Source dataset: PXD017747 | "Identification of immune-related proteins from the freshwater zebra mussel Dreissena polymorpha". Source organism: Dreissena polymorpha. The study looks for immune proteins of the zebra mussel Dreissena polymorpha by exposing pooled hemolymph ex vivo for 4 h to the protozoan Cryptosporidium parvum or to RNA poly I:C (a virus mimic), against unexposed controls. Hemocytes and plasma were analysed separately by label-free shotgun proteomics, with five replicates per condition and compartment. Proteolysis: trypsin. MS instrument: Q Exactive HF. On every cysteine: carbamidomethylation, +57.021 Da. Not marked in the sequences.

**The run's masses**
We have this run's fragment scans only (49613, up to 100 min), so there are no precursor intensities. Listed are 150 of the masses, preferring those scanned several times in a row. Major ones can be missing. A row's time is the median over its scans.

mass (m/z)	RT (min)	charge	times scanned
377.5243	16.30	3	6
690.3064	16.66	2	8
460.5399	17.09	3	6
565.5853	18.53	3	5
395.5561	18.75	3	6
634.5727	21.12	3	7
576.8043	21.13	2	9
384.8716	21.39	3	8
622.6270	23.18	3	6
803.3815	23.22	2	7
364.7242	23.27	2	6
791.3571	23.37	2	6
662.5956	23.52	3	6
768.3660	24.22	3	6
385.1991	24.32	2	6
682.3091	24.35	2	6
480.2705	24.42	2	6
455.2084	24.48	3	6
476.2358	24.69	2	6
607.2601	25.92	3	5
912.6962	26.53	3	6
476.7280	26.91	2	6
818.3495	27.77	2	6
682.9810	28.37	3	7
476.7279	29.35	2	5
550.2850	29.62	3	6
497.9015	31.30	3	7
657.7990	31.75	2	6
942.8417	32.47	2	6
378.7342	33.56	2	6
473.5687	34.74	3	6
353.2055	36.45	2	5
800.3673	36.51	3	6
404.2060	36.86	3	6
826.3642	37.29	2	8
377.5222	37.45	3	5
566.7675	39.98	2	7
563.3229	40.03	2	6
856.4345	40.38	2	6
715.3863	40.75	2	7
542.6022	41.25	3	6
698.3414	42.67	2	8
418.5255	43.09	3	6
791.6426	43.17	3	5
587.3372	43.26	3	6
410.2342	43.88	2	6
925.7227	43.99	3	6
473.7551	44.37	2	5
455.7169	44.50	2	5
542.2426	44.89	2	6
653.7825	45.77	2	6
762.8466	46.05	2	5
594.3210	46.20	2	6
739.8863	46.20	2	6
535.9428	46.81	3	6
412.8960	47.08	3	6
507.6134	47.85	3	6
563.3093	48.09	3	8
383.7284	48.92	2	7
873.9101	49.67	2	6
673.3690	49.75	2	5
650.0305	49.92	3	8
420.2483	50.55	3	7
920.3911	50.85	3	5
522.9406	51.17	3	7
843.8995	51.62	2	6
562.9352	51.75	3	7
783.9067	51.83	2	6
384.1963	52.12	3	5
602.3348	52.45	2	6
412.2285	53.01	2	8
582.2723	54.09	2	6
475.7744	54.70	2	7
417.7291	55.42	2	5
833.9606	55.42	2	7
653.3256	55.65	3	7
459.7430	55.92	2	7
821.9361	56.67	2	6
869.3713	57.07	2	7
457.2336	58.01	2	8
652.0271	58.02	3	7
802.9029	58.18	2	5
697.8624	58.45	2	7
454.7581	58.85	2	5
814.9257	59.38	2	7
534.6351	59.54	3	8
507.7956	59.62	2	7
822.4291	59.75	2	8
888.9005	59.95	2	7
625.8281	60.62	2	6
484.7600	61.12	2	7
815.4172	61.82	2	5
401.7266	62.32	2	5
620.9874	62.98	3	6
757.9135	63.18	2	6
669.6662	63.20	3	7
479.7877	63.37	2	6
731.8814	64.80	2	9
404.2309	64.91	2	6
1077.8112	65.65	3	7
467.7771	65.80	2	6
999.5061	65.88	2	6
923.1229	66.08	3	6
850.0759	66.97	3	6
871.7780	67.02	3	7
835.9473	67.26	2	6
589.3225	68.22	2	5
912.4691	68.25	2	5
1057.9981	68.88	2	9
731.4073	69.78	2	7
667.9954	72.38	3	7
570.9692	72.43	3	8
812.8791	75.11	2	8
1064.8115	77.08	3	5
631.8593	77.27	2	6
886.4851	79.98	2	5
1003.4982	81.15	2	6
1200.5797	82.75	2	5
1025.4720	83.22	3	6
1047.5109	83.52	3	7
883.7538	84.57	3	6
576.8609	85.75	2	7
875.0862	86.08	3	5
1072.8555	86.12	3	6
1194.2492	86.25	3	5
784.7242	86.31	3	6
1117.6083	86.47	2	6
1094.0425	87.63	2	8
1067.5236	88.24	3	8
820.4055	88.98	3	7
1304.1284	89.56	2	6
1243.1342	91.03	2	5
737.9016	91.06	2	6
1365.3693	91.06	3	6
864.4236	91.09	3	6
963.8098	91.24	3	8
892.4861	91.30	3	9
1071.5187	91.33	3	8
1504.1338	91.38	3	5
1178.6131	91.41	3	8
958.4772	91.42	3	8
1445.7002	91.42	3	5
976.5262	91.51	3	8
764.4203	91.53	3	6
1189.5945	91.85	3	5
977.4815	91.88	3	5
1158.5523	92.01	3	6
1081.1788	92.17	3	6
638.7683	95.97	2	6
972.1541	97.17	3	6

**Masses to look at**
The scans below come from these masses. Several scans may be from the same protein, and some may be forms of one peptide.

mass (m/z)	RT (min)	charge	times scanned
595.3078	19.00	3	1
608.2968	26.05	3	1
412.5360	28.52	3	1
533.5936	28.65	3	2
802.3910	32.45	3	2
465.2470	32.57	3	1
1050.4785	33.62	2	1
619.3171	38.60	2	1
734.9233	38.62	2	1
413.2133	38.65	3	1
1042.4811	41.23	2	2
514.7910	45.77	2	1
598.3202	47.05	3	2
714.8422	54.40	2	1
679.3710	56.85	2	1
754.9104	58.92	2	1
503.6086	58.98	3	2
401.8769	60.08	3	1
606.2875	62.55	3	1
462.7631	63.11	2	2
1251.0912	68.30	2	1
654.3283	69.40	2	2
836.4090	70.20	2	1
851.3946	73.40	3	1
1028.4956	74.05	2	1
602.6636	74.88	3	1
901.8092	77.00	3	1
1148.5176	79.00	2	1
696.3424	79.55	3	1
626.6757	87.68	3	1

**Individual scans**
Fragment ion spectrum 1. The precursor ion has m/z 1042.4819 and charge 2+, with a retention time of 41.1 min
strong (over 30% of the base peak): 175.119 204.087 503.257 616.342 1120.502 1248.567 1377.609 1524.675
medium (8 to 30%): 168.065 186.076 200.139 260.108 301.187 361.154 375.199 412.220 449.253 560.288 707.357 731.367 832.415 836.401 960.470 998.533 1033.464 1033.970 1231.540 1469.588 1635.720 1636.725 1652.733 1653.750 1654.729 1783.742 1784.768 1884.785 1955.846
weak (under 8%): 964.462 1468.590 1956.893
Candidate: KATMQFEQCQTDLQAER [secure]
Source protein: Myosin motor domain-containing protein (DPMN_026642, A0A9D4RDQ0)
Assigned peaks: 175.119 y1, 200.139 b2, 260.108 MQ internal, 301.187 b3, 361.154 TMQ internal, 375.199 y3, 503.257 y4, 560.288 b5, 616.342 y5, 707.357 b6, 731.367 y6, 832.415 y7, 836.401 b7, 960.470 y8, 964.462 b8, 1033.464 parent-H2O²⁺, 1033.970 parent-NH3²⁺, 1120.502 y9, 1231.540 y10-NH3, 1248.567 y10, 1377.609 y11, 1524.675 y12, 1635.720 y13-NH3, 1652.733 y13, 1653.750 y13 isotope, 1955.846 y16

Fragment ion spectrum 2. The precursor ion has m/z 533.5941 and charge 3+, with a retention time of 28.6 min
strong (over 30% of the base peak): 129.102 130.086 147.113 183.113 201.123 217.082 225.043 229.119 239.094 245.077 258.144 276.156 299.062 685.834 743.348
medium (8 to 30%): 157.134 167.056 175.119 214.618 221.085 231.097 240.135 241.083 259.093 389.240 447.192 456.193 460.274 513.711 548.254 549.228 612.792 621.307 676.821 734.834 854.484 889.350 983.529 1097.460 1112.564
Candidate: LDEEEETRHALEK [secure]
Source protein: Myosin motor domain-containing protein (DPMN_026642, A0A9D4RDQ0)
Assigned peaks: 129.102 y1-H2O, 130.086 y1-NH3, 147.113 y1, 201.123 a2, 217.082 DE-CO internal, 229.119 b2, 231.097 ET internal, 241.083 EE-H2O internal, 245.077 DE internal, 258.144 y2-H2O, 259.093 EE internal, 276.156 y2, 389.240 y3, 460.274 y4, 612.792 y10-NH3²⁺, 621.307 y10²⁺, 676.821 y11-H2O²⁺, 685.834 y11²⁺, 734.834 y12-NH3²⁺, 743.348 y12²⁺, 854.484 y7, 983.529 y8, 1112.564 y9

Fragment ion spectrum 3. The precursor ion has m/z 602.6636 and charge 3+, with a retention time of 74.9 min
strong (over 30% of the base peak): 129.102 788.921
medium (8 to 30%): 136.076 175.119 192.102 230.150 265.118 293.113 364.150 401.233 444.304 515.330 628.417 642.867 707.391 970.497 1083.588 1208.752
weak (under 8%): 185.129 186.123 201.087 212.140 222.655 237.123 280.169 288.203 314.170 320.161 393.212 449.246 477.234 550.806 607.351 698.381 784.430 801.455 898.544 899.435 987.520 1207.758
Candidate: TKYEAIIADLEDRLR [secure]
Source protein: Myosin motor domain-containing protein (DPMN_026642, A0A9D4RDQ0)
Assigned peaks: 136.076 immonium Y, 175.119 y1, 185.129 AI internal, 201.087 EA internal, 212.140 b2-H2O, 222.655 y3²⁺, 230.150 b2, 280.169 y4²⁺, 288.203 y2, 293.113 YE internal, 314.170 EAI internal, 364.150 YEA internal, 393.212 b3, 401.233 y6²⁺, 444.304 y3, 477.234 YEAI internal, 550.806 y9²⁺, 607.351 y10²⁺, 642.867 y11²⁺, 698.381 y12-H2O²⁺, 707.391 y12²⁺, 784.430 y6-NH3, 788.921 y13²⁺, 801.455 y6, 970.497 y8-NH3, 987.520 y8, 1083.588 y9-NH3
Probable co-eluting peptide: YTFGKPVIGNVLLQVR (3+), giving 265.118 b2, 515.330 y4, 628.417 y5, 898.544 y8, 1207.758 y11

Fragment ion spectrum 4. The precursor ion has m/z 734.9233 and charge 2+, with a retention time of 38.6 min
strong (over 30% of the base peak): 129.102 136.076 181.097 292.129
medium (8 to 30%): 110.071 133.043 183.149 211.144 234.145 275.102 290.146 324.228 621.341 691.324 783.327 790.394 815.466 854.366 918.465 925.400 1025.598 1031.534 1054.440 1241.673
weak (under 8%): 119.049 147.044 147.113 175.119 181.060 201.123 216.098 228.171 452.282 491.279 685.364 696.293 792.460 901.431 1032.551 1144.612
Candidate: VKPLLQVTGQEEK [secure]
Source protein: Myosin motor domain-containing protein (DPMN_026642, A0A9D4RDQ0)
Assigned peaks: 129.102 y1-H2O, 147.113 y1, 211.144 b2-NH3, 228.171 b2, 324.228 PLL internal, 621.341 y11²⁺, 691.324 y6, 790.394 y7, 901.431 y8-NH3, 918.465 y8, 1031.534 y9, 1144.612 y10, 1241.673 y11

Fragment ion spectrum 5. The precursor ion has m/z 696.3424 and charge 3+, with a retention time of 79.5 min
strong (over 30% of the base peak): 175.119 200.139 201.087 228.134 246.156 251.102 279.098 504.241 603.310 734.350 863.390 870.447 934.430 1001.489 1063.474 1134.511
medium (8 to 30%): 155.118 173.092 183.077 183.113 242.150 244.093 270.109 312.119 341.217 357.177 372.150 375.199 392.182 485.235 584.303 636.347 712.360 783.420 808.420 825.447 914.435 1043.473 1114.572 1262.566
Candidate: NILNEQLQAEAEMVEEAR [secure]
Source protein: Myosin motor domain-containing protein (DPMN_026642, A0A9D4RDQ0)
Assigned peaks: 173.092 AE-CO internal, 175.119 y1, 183.077 AE-H2O internal, 200.139 a2, 201.087 AE internal, 228.134 b2, 242.150 QL internal, 244.093 NE internal, 246.156 y2, 341.217 b3, 357.177 LNE internal, 372.150 NEQ internal, 375.199 y3, 485.235 LNEQ internal, 504.241 y4, 584.303 b5, 603.310 y5, 712.360 b6, 734.350 y6, 808.420 b7-NH3, 825.447 b7, 863.390 y7, 934.430 y8, 1063.474 y9, 1134.511 y10, 1262.566 y11

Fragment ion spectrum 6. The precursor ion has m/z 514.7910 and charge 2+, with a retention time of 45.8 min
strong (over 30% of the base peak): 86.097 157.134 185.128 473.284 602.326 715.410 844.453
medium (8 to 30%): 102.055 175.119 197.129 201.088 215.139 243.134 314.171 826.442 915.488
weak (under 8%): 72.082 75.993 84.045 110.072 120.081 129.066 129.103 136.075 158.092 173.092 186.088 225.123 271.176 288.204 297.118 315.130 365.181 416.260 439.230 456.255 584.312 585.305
Candidate: LAELEGQLR [secure]
Source protein: Myosin motor domain-containing protein (DPMN_026642, A0A9D4RDQ0)
Assigned peaks: 84.045 immonium E-H2O, 86.097 immonium L/I, 102.055 immonium E, 157.134 a2, 158.092 y1-NH3, 173.092 AE-CO internal, 175.119 y1, 185.128 b2, 186.088 GQ internal, 201.088 AE internal, 215.139 EL-CO internal, 225.123 EL-H2O internal, 243.134 EL internal, 271.176 y2-NH3, 288.204 y2, 297.118 EGQ-H2O internal, 314.171 b3, 315.130 EGQ internal, 416.260 y3, 456.255 y4-NH3, 473.284 y4, 584.312 y5-H2O, 585.305 y5-NH3, 602.326 y5, 715.410 y6, 826.442 y7-H2O, 844.453 y7, 915.488 y8

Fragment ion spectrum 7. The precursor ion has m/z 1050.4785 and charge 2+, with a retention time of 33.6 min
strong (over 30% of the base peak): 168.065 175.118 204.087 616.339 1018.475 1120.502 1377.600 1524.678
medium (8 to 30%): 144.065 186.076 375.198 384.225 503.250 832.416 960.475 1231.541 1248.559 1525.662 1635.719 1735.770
Against scan 1, this peptide measures about 15.99 Da heavier. The peaks in common include that scan's y4, y5, y7, y8, y9, y10, y11 and y12.
Candidate: KATM(+15.99)QFEQCQTDLQAER [secure]
Source protein: Myosin motor domain-containing protein (DPMN_026642, A0A9D4RDQ0)
Assigned peaks: 175.118 y1, 375.198 y3, 384.225 b4-CH4SO, 503.250 y4, 616.339 y5, 832.416 y7, 960.475 y8, 1018.475 parent-CH4SO²⁺, 1120.502 y9, 1231.541 y10-NH3, 1248.559 y10, 1377.600 y11, 1524.678 y12, 1635.719 y13-NH3, 1735.770 y14-CH4SO

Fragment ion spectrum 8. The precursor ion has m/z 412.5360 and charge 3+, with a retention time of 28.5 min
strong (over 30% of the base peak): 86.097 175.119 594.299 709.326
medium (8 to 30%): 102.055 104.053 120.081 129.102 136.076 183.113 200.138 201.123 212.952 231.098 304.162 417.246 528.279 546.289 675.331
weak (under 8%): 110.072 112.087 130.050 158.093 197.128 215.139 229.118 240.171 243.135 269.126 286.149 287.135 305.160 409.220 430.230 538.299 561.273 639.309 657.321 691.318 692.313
Candidate: AKTEMEELER [secure]
Source protein: Myosin motor domain-containing protein (DPMN_026642, A0A9D4RDQ0)
Assigned peaks: 86.097 immonium L/I, 102.055 immonium E, 104.053 immonium M, 112.087 immonium R-NH3, 158.093 y1-NH3, 175.119 y1, 183.113 b2-NH3, 200.138 b2, 215.139 EL-CO internal, 231.098 TE internal, 243.135 EL internal, 286.149 y2-H2O, 287.135 y2-NH3, 304.162 y2, 417.246 y3, 430.230 b4, 528.279 y4-H2O, 546.289 y4, 561.273 b5, 657.321 y5-H2O, 675.331 y5

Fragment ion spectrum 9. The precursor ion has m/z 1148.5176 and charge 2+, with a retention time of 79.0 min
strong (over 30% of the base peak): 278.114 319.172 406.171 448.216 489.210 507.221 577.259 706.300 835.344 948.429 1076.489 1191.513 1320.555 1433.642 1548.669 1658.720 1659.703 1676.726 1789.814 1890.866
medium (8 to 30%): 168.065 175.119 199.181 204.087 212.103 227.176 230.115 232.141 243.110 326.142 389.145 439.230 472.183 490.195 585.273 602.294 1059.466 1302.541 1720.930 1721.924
Candidate: YNQTIQDLEDQLEEEESGR [secure]
Source protein: Myosin motor domain-containing protein (DPMN_026642, A0A9D4RDQ0)
Assigned peaks: 175.119 y1, 212.103 QT-H2O internal, 230.115 QT internal, 232.141 y2, 243.110 NQ internal, 278.114 b2, 319.172 y3, 389.145 b3-NH3, 406.171 b3, 448.216 y4, 489.210 b4-H2O, 490.195 b4-NH3, 507.221 b4, 577.259 y5, 602.294 b5-H2O, 706.300 y6, 835.344 y7, 948.429 y8, 1059.466 y9-NH3, 1076.489 y9, 1191.513 y10, 1302.541 y11-H2O, 1320.555 y11, 1433.642 y12, 1548.669 y13, 1658.720 y14-H2O, 1659.703 y14-NH3, 1676.726 y14, 1789.814 y15, 1890.866 y16

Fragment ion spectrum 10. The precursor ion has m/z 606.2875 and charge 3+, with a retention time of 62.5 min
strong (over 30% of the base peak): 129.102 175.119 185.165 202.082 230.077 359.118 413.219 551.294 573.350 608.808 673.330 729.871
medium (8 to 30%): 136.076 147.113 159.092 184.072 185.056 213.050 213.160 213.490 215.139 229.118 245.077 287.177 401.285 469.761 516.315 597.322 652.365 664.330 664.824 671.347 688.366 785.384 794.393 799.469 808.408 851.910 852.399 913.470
Candidate: NDELEDYLHDIRER [secure]
Source protein: Myosin motor domain-containing protein (DPMN_026642, A0A9D4RDQ0)
Assigned peaks: 136.076 immonium Y, 175.119 y1, 202.082 a2, 213.050 b2-NH3, 229.118 DI internal, 230.077 b2, 245.077 DE internal, 287.177 y4²⁺, 359.118 b3, 413.219 y6²⁺, 469.761 y7²⁺, 551.294 y8²⁺, 573.350 y4, 608.808 y9²⁺, 664.330 y10-H2O²⁺, 671.347 y5-NH3, 673.330 y10²⁺, 729.871 y11²⁺, 785.384 y12-H2O²⁺, 794.393 y12²⁺, 808.408 y6-NH3, 851.910 y13²⁺

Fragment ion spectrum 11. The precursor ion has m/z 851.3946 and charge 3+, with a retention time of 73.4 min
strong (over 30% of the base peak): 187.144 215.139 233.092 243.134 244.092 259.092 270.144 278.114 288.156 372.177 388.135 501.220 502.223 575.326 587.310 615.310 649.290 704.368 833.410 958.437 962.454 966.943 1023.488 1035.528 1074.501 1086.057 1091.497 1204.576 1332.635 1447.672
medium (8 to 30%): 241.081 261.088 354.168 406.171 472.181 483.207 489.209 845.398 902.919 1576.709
Relative to scan 9, the neutral mass is about 256.14 Da heavier. The peaks in common include that scan's b2 and b3. Shifted by that mass: that scan's y3 to 575.326 (y5 here), y4 to 704.368 (y6 here), y5 to 833.410 (y7 here), y6 to 962.454 (y8 here), y7 to 1091.497 (y9 here).
Candidate: YNQTIQDLEDQLEEEESGRQK [secure]
Source protein: Myosin motor domain-containing protein (DPMN_026642, A0A9D4RDQ0)
Assigned peaks: 187.144 TI-CO internal, 215.139 TI internal, 241.081 EE-H2O internal, 243.134 LE internal, 244.092 QD internal, 259.092 EE internal, 261.088 b2-NH3, 278.114 b2, 354.168 LEE-H2O internal, 372.177 LEE internal, 388.135 EEE internal, 406.171 b3, 489.209 b4-H2O, 501.220 LEEE internal, 575.326 y5, 704.368 y6, 833.410 y7, 845.398 y14²⁺, 902.919 y15²⁺, 958.437 y16-NH3²⁺, 962.454 y8, 966.943 y16²⁺, 1023.488 y17²⁺, 1091.497 y9, 1204.576 y10, 1332.635 y11, 1447.672 y12, 1576.709 y13

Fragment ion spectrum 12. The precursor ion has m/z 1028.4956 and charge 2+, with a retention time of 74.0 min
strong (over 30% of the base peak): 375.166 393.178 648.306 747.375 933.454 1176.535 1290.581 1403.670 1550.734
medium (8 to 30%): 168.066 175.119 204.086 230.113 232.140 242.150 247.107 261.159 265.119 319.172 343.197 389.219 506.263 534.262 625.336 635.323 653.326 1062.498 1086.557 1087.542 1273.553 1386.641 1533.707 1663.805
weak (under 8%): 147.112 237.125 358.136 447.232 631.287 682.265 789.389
Candidate: YTQLFINNEWVNSQSGR [secure]
Source protein: Omega-crystallin (DPMN_137936, A0A9D4G6D6)
Assigned peaks: 175.119 y1, 230.113 TQ internal, 232.140 y2, 237.125 a2, 242.150 QL internal, 247.107 b2-H2O, 261.159 LF internal, 265.119 b2, 319.172 y3, 343.197 TQL internal, 358.136 NNE internal, 375.166 b3-H2O, 389.219 QLF internal, 393.178 b3, 447.232 y4, 506.263 b4, 534.262 y5, 625.336 a5, 631.287 y6-NH3, 635.323 b5-H2O, 648.306 y6, 653.326 b5, 747.375 y7, 933.454 y8, 1062.498 y9, 1176.535 y10, 1273.553 y11-NH3, 1290.581 y11, 1386.641 y12-NH3, 1403.670 y12, 1533.707 y13-NH3, 1550.734 y13, 1663.805 y14

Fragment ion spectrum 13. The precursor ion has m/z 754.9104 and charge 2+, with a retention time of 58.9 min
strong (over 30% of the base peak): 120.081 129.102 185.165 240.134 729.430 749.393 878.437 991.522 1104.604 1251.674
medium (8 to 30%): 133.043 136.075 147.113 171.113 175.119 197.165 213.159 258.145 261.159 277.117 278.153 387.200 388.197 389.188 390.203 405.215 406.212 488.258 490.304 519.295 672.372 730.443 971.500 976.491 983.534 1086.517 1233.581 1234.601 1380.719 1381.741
Candidate: KEFLIEPISNYR [secure]
Source protein: Myosin motor domain-containing protein (DPMN_026642, A0A9D4RDQ0)
Assigned peaks: 120.081 immonium F, 136.075 immonium Y, 175.119 y1, 240.134 b2-H2O, 258.145 b2, 261.159 FL internal, 277.117 EF internal, 387.200 b3-H2O, 390.203 EFL internal, 405.215 b3, 749.393 y6, 878.437 y7, 991.522 y8, 1104.604 y9, 1251.674 y10, 1380.719 y11
Probable co-eluting peptide: LGSDCSCPILQMK (2+), giving 147.113 y1, 171.113 b2, 278.153 y2, 406.212 y3, 519.295 y4, 729.430 y6, 976.491 y8

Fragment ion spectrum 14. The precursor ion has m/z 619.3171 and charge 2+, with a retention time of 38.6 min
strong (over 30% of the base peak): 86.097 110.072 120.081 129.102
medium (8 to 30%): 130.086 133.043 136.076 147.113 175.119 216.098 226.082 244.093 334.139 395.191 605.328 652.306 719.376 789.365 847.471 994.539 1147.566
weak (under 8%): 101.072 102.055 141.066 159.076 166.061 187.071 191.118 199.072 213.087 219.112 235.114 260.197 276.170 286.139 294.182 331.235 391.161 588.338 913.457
Candidate: NEFKMEQALK [secure]
Source protein: Uncharacterized protein (DPMN_096588, A0A9D4LA09)
Assigned peaks: 86.097 immonium L/I, 101.072 immonium Q, 102.055 immonium E, 120.081 immonium F, 129.102 y1-H2O, 130.086 y1-NH3, 147.113 y1, 216.098 a2, 226.082 b2-H2O, 244.093 b2, 260.197 y2, 276.170 FK internal, 331.235 y3, 391.161 b3, 588.338 y5, 719.376 y6, 847.471 y7, 994.539 y8

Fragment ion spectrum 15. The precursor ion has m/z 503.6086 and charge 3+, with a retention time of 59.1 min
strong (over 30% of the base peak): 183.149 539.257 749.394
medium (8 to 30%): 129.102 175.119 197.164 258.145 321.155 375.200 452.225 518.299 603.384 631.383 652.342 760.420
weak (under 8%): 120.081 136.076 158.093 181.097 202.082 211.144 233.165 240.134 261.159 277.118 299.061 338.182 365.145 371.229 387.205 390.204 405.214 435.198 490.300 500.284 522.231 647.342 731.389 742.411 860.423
The same neutral mass as scan 13, at another charge and at about the same time. The peaks in common include that scan's b2, b3, y1 and y6.
Candidate: KEFLIEPISNYR [secure]
Source protein: Myosin motor domain-containing protein (DPMN_026642, A0A9D4RDQ0)
Assigned peaks: 120.081 immonium F, 136.076 immonium Y, 158.093 y1-NH3, 175.119 y1, 183.149 PI-CO internal, 202.082 SN internal, 211.144 PI internal, 233.165 FL-CO internal, 240.134 b2-H2O, 258.145 b2, 261.159 FL internal, 277.118 EF internal, 321.155 y2-NH3, 338.182 y2, 365.145 SNY internal, 375.200 y6²⁺, 387.205 b3-H2O, 390.204 EFL internal, 405.214 b3, 435.198 y3-NH3, 452.225 y3, 490.300 a4, 500.284 b4-H2O, 518.299 b4, 522.231 y4-NH3, 539.257 y4, 603.384 a5, 631.383 b5, 652.342 y5, 731.389 y6-H2O, 742.411 b6-H2O, 749.394 y6, 760.420 b6, 860.423 y7-H2O

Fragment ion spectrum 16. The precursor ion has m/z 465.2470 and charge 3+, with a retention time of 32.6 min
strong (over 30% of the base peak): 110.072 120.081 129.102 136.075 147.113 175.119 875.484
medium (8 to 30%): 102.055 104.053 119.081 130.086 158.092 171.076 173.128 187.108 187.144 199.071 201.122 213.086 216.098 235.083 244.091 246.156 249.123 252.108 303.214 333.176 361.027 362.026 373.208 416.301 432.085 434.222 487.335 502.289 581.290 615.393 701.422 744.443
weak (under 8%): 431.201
Against scan 14, the neutral mass is about 156.10 Da heavier. Recurring here: that scan's b2. Shifted by that mass: scan 14's y1 to 303.214 (y2 here), y2 to 416.301 (y3 here), y3 to 487.335 (y4 here), y5 to 744.443 (y6 here), y6 to 875.484 (y7 here).
Candidate: NEFKMEQALKR [secure]
Source protein: Uncharacterized protein (DPMN_096588, A0A9D4LA09)
Assigned peaks: 102.055 immonium E, 104.053 immonium M, 120.081 immonium F, 158.092 y1-NH3, 175.119 y1, 216.098 a2, 244.091 b2, 303.214 y2, 416.301 y3, 487.335 y4, 502.289 y8²⁺, 615.393 y5, 744.443 y6, 875.484 y7

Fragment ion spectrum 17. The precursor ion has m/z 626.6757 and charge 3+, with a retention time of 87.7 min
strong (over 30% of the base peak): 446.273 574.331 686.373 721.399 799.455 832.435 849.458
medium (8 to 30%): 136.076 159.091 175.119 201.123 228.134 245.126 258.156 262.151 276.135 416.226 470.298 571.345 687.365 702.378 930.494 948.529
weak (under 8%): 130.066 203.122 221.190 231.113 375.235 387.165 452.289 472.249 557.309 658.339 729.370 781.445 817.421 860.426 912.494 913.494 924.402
Candidate: DLKLTDIMVQFQALSR [secure]
Source protein: Myosin motor domain-containing protein (DPMN_026642, A0A9D4RDQ0)
Assigned peaks: 175.119 y1, 201.123 a2, 228.134 VQ internal, 245.126 y2-NH3, 262.151 y2, 276.135 QF internal, 375.235 y3, 416.226 y7-H2O²⁺, 446.273 y4, 452.289 b4-H2O, 470.298 b4, 557.309 y5-NH3, 571.345 b5, 574.331 y5, 686.373 b6, 721.399 y6, 781.445 b7-H2O, 799.455 b7, 832.435 y7-NH3, 849.458 y7, 912.494 b8-H2O, 930.494 b8, 948.529 y8

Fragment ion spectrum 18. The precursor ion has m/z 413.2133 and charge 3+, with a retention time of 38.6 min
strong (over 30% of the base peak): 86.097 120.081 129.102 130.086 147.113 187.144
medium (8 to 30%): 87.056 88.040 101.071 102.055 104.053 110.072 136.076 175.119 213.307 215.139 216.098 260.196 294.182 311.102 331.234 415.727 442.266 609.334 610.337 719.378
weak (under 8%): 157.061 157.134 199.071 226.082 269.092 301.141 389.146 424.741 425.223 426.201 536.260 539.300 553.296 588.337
The same neutral mass as scan 14, in a different charge state and at about the same time. The peaks in common include that scan's y1, y2, y3, y5 and y6.
Candidate: NEFKMEQALK [secure]
Source protein: Uncharacterized protein (DPMN_096588, A0A9D4LA09)
Assigned peaks: 86.097 immonium L/I, 87.056 a1, 101.071 immonium Q, 102.055 immonium E, 104.053 immonium M, 120.081 immonium F, 129.102 y1-H2O, 130.086 y1-NH3, 147.113 y1, 216.098 a2, 226.082 b2-H2O, 260.196 y2, 331.234 y3, 389.146 MEQ internal, 415.727 y7-NH3²⁺, 442.266 y4-NH3, 553.296 y9-H2O²⁺, 588.337 y5, 719.378 y6

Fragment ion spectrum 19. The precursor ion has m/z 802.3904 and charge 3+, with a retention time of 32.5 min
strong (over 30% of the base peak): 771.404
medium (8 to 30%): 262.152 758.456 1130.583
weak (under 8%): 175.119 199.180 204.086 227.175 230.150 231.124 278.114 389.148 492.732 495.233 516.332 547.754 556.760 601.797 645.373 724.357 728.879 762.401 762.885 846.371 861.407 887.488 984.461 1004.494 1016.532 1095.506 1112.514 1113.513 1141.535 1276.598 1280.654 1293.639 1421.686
Candidate: TKHTQQMEQYNEELENVRK [secure]
Source protein: Myosin motor domain-containing protein (DPMN_026642, A0A9D4RDQ0)
Assigned peaks: 230.150 b2, 389.148 QME internal, 492.732 b8²⁺, 495.233 HTQQ internal, 516.332 y4, 547.754 b9-H2O²⁺, 556.760 b9²⁺, 645.373 y5, 758.456 y6, 887.488 y7, 984.461 b8, 1016.532 y8, 1095.506 b9-NH3, 1112.514 b9, 1113.513 b9 isotope, 1130.583 y9, 1276.598 y10-NH3, 1293.639 y10, 1421.686 y11

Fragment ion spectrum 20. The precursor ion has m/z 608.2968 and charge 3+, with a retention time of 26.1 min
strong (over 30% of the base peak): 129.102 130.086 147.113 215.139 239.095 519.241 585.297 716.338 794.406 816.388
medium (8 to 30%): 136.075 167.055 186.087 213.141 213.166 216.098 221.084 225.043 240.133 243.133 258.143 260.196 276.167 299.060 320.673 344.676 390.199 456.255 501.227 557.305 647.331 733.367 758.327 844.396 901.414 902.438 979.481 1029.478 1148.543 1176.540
Candidate: LARDEMQGQFKENEK [secure]
Source protein: Myosin motor domain-containing protein (DPMN_026642, A0A9D4RDQ0)
Assigned peaks: 129.102 y1-H2O, 130.086 y1-NH3, 147.113 y1, 186.087 QG internal, 258.143 y2-H2O, 390.199 y3, 456.255 b4, 501.227 y4-H2O, 519.241 y4, 557.305 a5, 585.297 b5, 647.331 y5, 716.338 b6, 794.406 y6, 844.396 b7, 901.414 b8, 979.481 y8, 1029.478 b9, 1148.543 a10, 1176.540 b10

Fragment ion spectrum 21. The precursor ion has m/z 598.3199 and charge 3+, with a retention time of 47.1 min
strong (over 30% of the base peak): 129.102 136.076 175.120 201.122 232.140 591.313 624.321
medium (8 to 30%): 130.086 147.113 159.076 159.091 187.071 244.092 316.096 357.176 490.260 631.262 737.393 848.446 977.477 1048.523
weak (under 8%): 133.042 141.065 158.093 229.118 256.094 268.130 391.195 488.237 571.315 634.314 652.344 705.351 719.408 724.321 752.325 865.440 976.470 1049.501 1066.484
Candidate: KFDQLLAEEKTVSER [secure]
Source protein: Myosin motor domain-containing protein (DPMN_026642, A0A9D4RDQ0)
Assigned peaks: 158.093 y1-NH3, 175.120 y1, 357.176 DQL internal, 391.195 b3, 488.237 EEKT internal, 490.260 y4, 591.313 y5, 652.344 b11²⁺, 719.408 y6, 848.446 y7, 977.477 y8, 1048.523 y9

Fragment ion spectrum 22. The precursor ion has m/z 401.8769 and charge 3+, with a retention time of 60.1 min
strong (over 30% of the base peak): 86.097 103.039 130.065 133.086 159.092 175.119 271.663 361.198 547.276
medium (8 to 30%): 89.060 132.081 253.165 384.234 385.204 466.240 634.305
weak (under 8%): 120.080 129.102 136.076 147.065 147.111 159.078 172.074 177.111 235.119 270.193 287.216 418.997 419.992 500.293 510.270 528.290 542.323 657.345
Candidate: LRNWSWWR [secure]
Source protein: Myosin motor domain-containing protein (DPMN_026642, A0A9D4RDQ0)
Assigned peaks: 86.097 immonium L/I, 159.092 immonium W, 175.119 y1, 253.165 b2-NH3, 270.193 b2, 361.198 y2, 384.234 b3, 547.276 y3, 634.305 y4, 657.345 b5

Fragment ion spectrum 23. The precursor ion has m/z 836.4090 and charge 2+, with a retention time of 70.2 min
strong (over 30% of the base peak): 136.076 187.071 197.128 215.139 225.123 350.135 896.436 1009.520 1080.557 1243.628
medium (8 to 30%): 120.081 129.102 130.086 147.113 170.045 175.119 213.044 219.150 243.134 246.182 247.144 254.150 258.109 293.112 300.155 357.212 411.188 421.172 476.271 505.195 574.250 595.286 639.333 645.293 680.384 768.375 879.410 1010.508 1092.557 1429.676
Candidate: ELGEYALQEYTEVK [secure]
Source protein: Omega-crystallin (DPMN_137936, A0A9D4G6D6)
Assigned peaks: 129.102 y1-H2O, 130.086 y1-NH3, 136.076 immonium Y, 147.113 y1, 187.071 GE internal, 215.139 a2, 225.123 b2-H2O, 243.134 b2, 246.182 y2, 258.109 QE internal, 293.112 EY internal, 300.155 b3, 350.135 GEY internal, 357.212 y3-H2O, 411.188 b4-H2O, 421.172 QEY internal, 476.271 y4, 574.250 b5-H2O, 639.333 y5, 645.293 b6-H2O, 768.375 y6, 879.410 y7-NH3, 896.436 y7, 1009.520 y8, 1080.557 y9, 1243.628 y10, 1429.676 y12

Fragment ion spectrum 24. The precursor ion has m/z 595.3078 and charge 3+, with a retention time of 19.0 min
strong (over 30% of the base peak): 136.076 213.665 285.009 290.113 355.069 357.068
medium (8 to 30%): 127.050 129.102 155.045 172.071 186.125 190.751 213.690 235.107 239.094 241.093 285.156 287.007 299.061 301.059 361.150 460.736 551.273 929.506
Candidate: not identified

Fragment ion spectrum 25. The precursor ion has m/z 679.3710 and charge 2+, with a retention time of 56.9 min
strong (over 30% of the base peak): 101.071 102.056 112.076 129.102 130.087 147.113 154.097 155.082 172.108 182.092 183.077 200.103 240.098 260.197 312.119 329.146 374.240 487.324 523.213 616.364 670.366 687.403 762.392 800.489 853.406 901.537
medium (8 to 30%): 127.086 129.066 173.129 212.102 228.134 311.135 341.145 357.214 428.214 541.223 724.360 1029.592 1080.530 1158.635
Candidate: QAEQTLAELNIK [secure]
Source protein: Myosin motor domain-containing protein (DPMN_026642, A0A9D4RDQ0)
Assigned peaks: 101.071 a1, 102.056 immonium E, 129.102 y1-H2O, 130.087 y1-NH3, 147.113 y1, 172.108 a2, 182.092 b2-H2O, 183.077 b2-NH3, 200.103 b2, 228.134 LN internal, 260.197 y2, 311.135 b3-H2O, 312.119 b3-NH3, 329.146 b3, 357.214 y3-NH3, 374.240 y3, 428.214 AELN internal, 487.324 y4, 541.223 b5-NH3, 616.364 y5, 670.366 parent-H2O²⁺, 687.403 y6, 724.360 b7-H2O, 800.489 y7, 853.406 b8-H2O, 901.537 y8, 1029.592 y9, 1080.530 b10-H2O, 1158.635 y10

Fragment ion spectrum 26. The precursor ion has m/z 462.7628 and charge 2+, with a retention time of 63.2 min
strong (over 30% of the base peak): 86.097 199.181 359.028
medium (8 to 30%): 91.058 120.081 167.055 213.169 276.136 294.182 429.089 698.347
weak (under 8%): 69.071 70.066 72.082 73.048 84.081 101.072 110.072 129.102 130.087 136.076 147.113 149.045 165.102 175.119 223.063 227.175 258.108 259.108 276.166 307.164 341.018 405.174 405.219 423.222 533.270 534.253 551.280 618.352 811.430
Candidate: ILFQEFK [secure]
Source protein: Myosin motor domain-containing protein (DPMN_026642, A0A9D4RDQ0)
Assigned peaks: 84.081 immonium K-NH3, 86.097 immonium L/I, 101.072 immonium Q, 120.081 immonium F, 129.102 y1-H2O, 130.087 y1-NH3, 147.113 y1, 199.181 a2, 227.175 b2, 258.108 QE internal, 276.136 FQ internal, 294.182 y2, 405.174 FQE internal, 423.222 y3, 533.270 y4-H2O, 534.253 y4-NH3, 551.280 y4, 698.347 y5, 811.430 y6

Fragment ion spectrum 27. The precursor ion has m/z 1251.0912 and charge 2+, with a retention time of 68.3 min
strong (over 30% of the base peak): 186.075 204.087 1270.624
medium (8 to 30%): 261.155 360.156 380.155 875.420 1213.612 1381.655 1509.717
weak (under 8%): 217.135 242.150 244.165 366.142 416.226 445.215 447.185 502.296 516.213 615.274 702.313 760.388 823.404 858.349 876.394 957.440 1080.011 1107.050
Candidate: AVGDPFDSSVQQGPQIDEEQLNK [probable]
Source protein: Omega-crystallin (DPMN_137936, A0A9D4G6D6)
Assigned peaks: 242.150 QI internal, 261.155 y2, 360.156 DPF internal, 447.185 PFDS internal, 502.296 y4, 702.313 b7, 760.388 y6, 858.349 b9-H2O, 875.420 y7, 957.440 b10-H2O, 1080.011 y19²⁺, 1213.612 y10, 1270.624 y11, 1381.655 y12-NH3, 1509.717 y13-NH3

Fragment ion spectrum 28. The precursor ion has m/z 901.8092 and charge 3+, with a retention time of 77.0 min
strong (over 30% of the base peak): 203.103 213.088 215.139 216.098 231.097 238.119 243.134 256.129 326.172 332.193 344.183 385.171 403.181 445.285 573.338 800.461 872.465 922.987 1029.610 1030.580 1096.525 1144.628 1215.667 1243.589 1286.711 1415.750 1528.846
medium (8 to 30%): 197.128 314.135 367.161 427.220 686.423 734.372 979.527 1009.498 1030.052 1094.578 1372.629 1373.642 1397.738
Candidate: ATTELETLTSQLEAADTKNIQLGQK [secure]
Source protein: Myosin motor domain-containing protein (DPMN_026642, A0A9D4RDQ0)
Assigned peaks: 197.128 TL-H2O internal, 203.103 TT internal, 213.088 TE-H2O internal, 215.139 TL internal, 216.098 SQ internal, 231.097 TE internal, 243.134 EL internal, 256.129 b3-H2O, 326.172 TEL-H2O internal, 332.193 y3, 344.183 TEL internal, 385.171 b4-H2O, 403.181 b4, 445.285 y4, 573.338 y5, 686.423 y6, 800.461 y7, 872.465 y16²⁺, 922.987 y17²⁺, 979.527 y18²⁺, 1009.498 b19²⁺, 1029.610 y9, 1030.052 y19²⁺, 1094.578 y20²⁺, 1144.628 y10, 1215.667 y11, 1286.711 y12, 1397.738 y13-H2O, 1415.750 y13, 1528.846 y14

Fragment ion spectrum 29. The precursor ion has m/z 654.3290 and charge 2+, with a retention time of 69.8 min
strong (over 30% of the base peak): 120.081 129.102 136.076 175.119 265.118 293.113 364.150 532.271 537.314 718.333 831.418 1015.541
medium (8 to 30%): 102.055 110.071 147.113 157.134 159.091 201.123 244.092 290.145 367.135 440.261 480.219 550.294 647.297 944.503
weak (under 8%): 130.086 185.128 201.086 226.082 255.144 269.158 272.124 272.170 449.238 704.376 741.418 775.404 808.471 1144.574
Candidate: YEAIIADLEDR [secure]
Source protein: Myosin motor domain-containing protein (DPMN_026642, A0A9D4RDQ0)
Assigned peaks: 102.055 immonium E, 136.076 immonium Y, 157.134 AI-CO internal, 175.119 y1, 185.128 AI internal, 201.086 EA internal, 265.118 a2, 290.145 y2, 293.113 b2, 364.150 b3, 532.271 y4, 647.297 y5, 718.333 y6, 831.418 y7, 944.503 y8, 1015.541 y9, 1144.574 y10

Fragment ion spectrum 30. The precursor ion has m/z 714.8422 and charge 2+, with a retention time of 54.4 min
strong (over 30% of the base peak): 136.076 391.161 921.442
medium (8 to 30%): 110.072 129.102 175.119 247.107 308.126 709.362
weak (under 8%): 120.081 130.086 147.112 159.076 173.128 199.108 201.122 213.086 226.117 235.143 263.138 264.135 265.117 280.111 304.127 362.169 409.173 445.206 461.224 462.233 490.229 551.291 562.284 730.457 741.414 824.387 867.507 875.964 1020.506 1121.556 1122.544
Candidate: SGYTVPDSAAFASR [secure]
Source protein: Histidine kinase/HSP90-like ATPase domain-containing protein (DPMN_005153, A0A9D4MS56)
Assigned peaks: 120.081 immonium F, 136.076 immonium Y, 159.076 SA internal, 173.128 TV-CO internal, 175.119 y1, 201.122 TV internal, 213.086 PD internal, 247.107 YT-H2O internal, 265.117 YT internal, 308.126 b3, 391.161 b4-H2O, 409.173 b4, 461.224 y9²⁺, 490.229 b5-H2O, 551.291 y5, 709.362 y7, 824.387 y8, 921.442 y9, 1020.506 y10, 1121.556 y11

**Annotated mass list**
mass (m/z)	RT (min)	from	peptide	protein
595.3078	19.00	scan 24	unassigned	-
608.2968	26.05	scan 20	LARDEMQGQFKENEK	Myosin motor domain-containing protein (A0A9D4RDQ0)
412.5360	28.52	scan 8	AKTEMEELER	Myosin motor domain-containing protein (A0A9D4RDQ0)
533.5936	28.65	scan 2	LDEEEETRHALEK	Myosin motor domain-containing protein (A0A9D4RDQ0)
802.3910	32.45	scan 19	TKHTQQMEQYNEELENVRK	Myosin motor domain-containing protein (A0A9D4RDQ0)
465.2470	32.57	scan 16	NEFKMEQALKR	Uncharacterized protein (A0A9D4LA09)
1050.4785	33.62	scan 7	KATM(+15.99)QFEQCQTDLQAER	Myosin motor domain-containing protein (A0A9D4RDQ0)
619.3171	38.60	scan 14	NEFKMEQALK	Uncharacterized protein (A0A9D4LA09)
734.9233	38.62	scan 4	VKPLLQVTGQEEK	Myosin motor domain-containing protein (A0A9D4RDQ0)
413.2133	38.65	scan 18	NEFKMEQALK	Uncharacterized protein (A0A9D4LA09)
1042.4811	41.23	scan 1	KATMQFEQCQTDLQAER	Myosin motor domain-containing protein (A0A9D4RDQ0)
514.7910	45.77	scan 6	LAELEGQLR	Myosin motor domain-containing protein (A0A9D4RDQ0)
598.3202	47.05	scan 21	KFDQLLAEEKTVSER	Myosin motor domain-containing protein (A0A9D4RDQ0)
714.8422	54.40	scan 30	SGYTVPDSAAFASR	Histidine kinase/HSP90-like ATPase domain-containing protein (A0A9D4MS56)
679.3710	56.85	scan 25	QAEQTLAELNIK	Myosin motor domain-containing protein (A0A9D4RDQ0)
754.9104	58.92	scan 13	KEFLIEPISNYR	Myosin motor domain-containing protein (A0A9D4RDQ0)
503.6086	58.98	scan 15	KEFLIEPISNYR	Myosin motor domain-containing protein (A0A9D4RDQ0)
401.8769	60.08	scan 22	LRNWSWWR	Myosin motor domain-containing protein (A0A9D4RDQ0)
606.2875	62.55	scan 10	NDELEDYLHDIRER	Myosin motor domain-containing protein (A0A9D4RDQ0)
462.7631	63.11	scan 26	ILFQEFK	Myosin motor domain-containing protein (A0A9D4RDQ0)
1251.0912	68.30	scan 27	AVGDPFDSSVQQGPQIDEEQLNK	Omega-crystallin (A0A9D4G6D6)
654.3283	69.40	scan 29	YEAIIADLEDR	Myosin motor domain-containing protein (A0A9D4RDQ0)
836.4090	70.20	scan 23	ELGEYALQEYTEVK	Omega-crystallin (A0A9D4G6D6)
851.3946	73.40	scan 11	YNQTIQDLEDQLEEEESGRQK	Myosin motor domain-containing protein (A0A9D4RDQ0)
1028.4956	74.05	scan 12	YTQLFINNEWVNSQSGR	Omega-crystallin (A0A9D4G6D6)
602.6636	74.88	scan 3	TKYEAIIADLEDRLR	Myosin motor domain-containing protein (A0A9D4RDQ0)
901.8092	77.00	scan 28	ATTELETLTSQLEAADTKNIQLGQK	Myosin motor domain-containing protein (A0A9D4RDQ0)
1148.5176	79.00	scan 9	YNQTIQDLEDQLEEEESGR	Myosin motor domain-containing protein (A0A9D4RDQ0)
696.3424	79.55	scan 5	NILNEQLQAEAEMVEEAR	Myosin motor domain-containing protein (A0A9D4RDQ0)
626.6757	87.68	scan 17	DLKLTDIMVQFQALSR	Myosin motor domain-containing protein (A0A9D4RDQ0)

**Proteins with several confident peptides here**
- Scans 1, 2, 3, 4, 5, 6, 7, 8, 9, 10, 11, 13, 15, 17, 19, 20, 21, 22, 25, 26, 28 and 29: 20 peptides of Myosin motor domain-containing protein (DPMN_026642, A0A9D4RDQ0). These scans cover residues 198-209, 612-618, 676-691, 722-729, 734-746, 764-773, 783-800, 810-823, 841-861, 923-937, 1092-1110, 1149-1160, 1178-1202, 1245-1257, 1345-1359, 1559-1573, 1654-1670 and 1694-1702 of its 1856 residues.
- Scans 12, 23 and 27: 3 peptides of Omega-crystallin (DPMN_137936, A0A9D4G6D6). These scans cover residues 12-28, 322-344 and 468-481 of its 492 residues.
- Scans 14, 16 and 18: 2 peptides of Uncharacterized protein (DPMN_096588, A0A9D4LA09). These scans cover residues 36-46 of its 128 residues.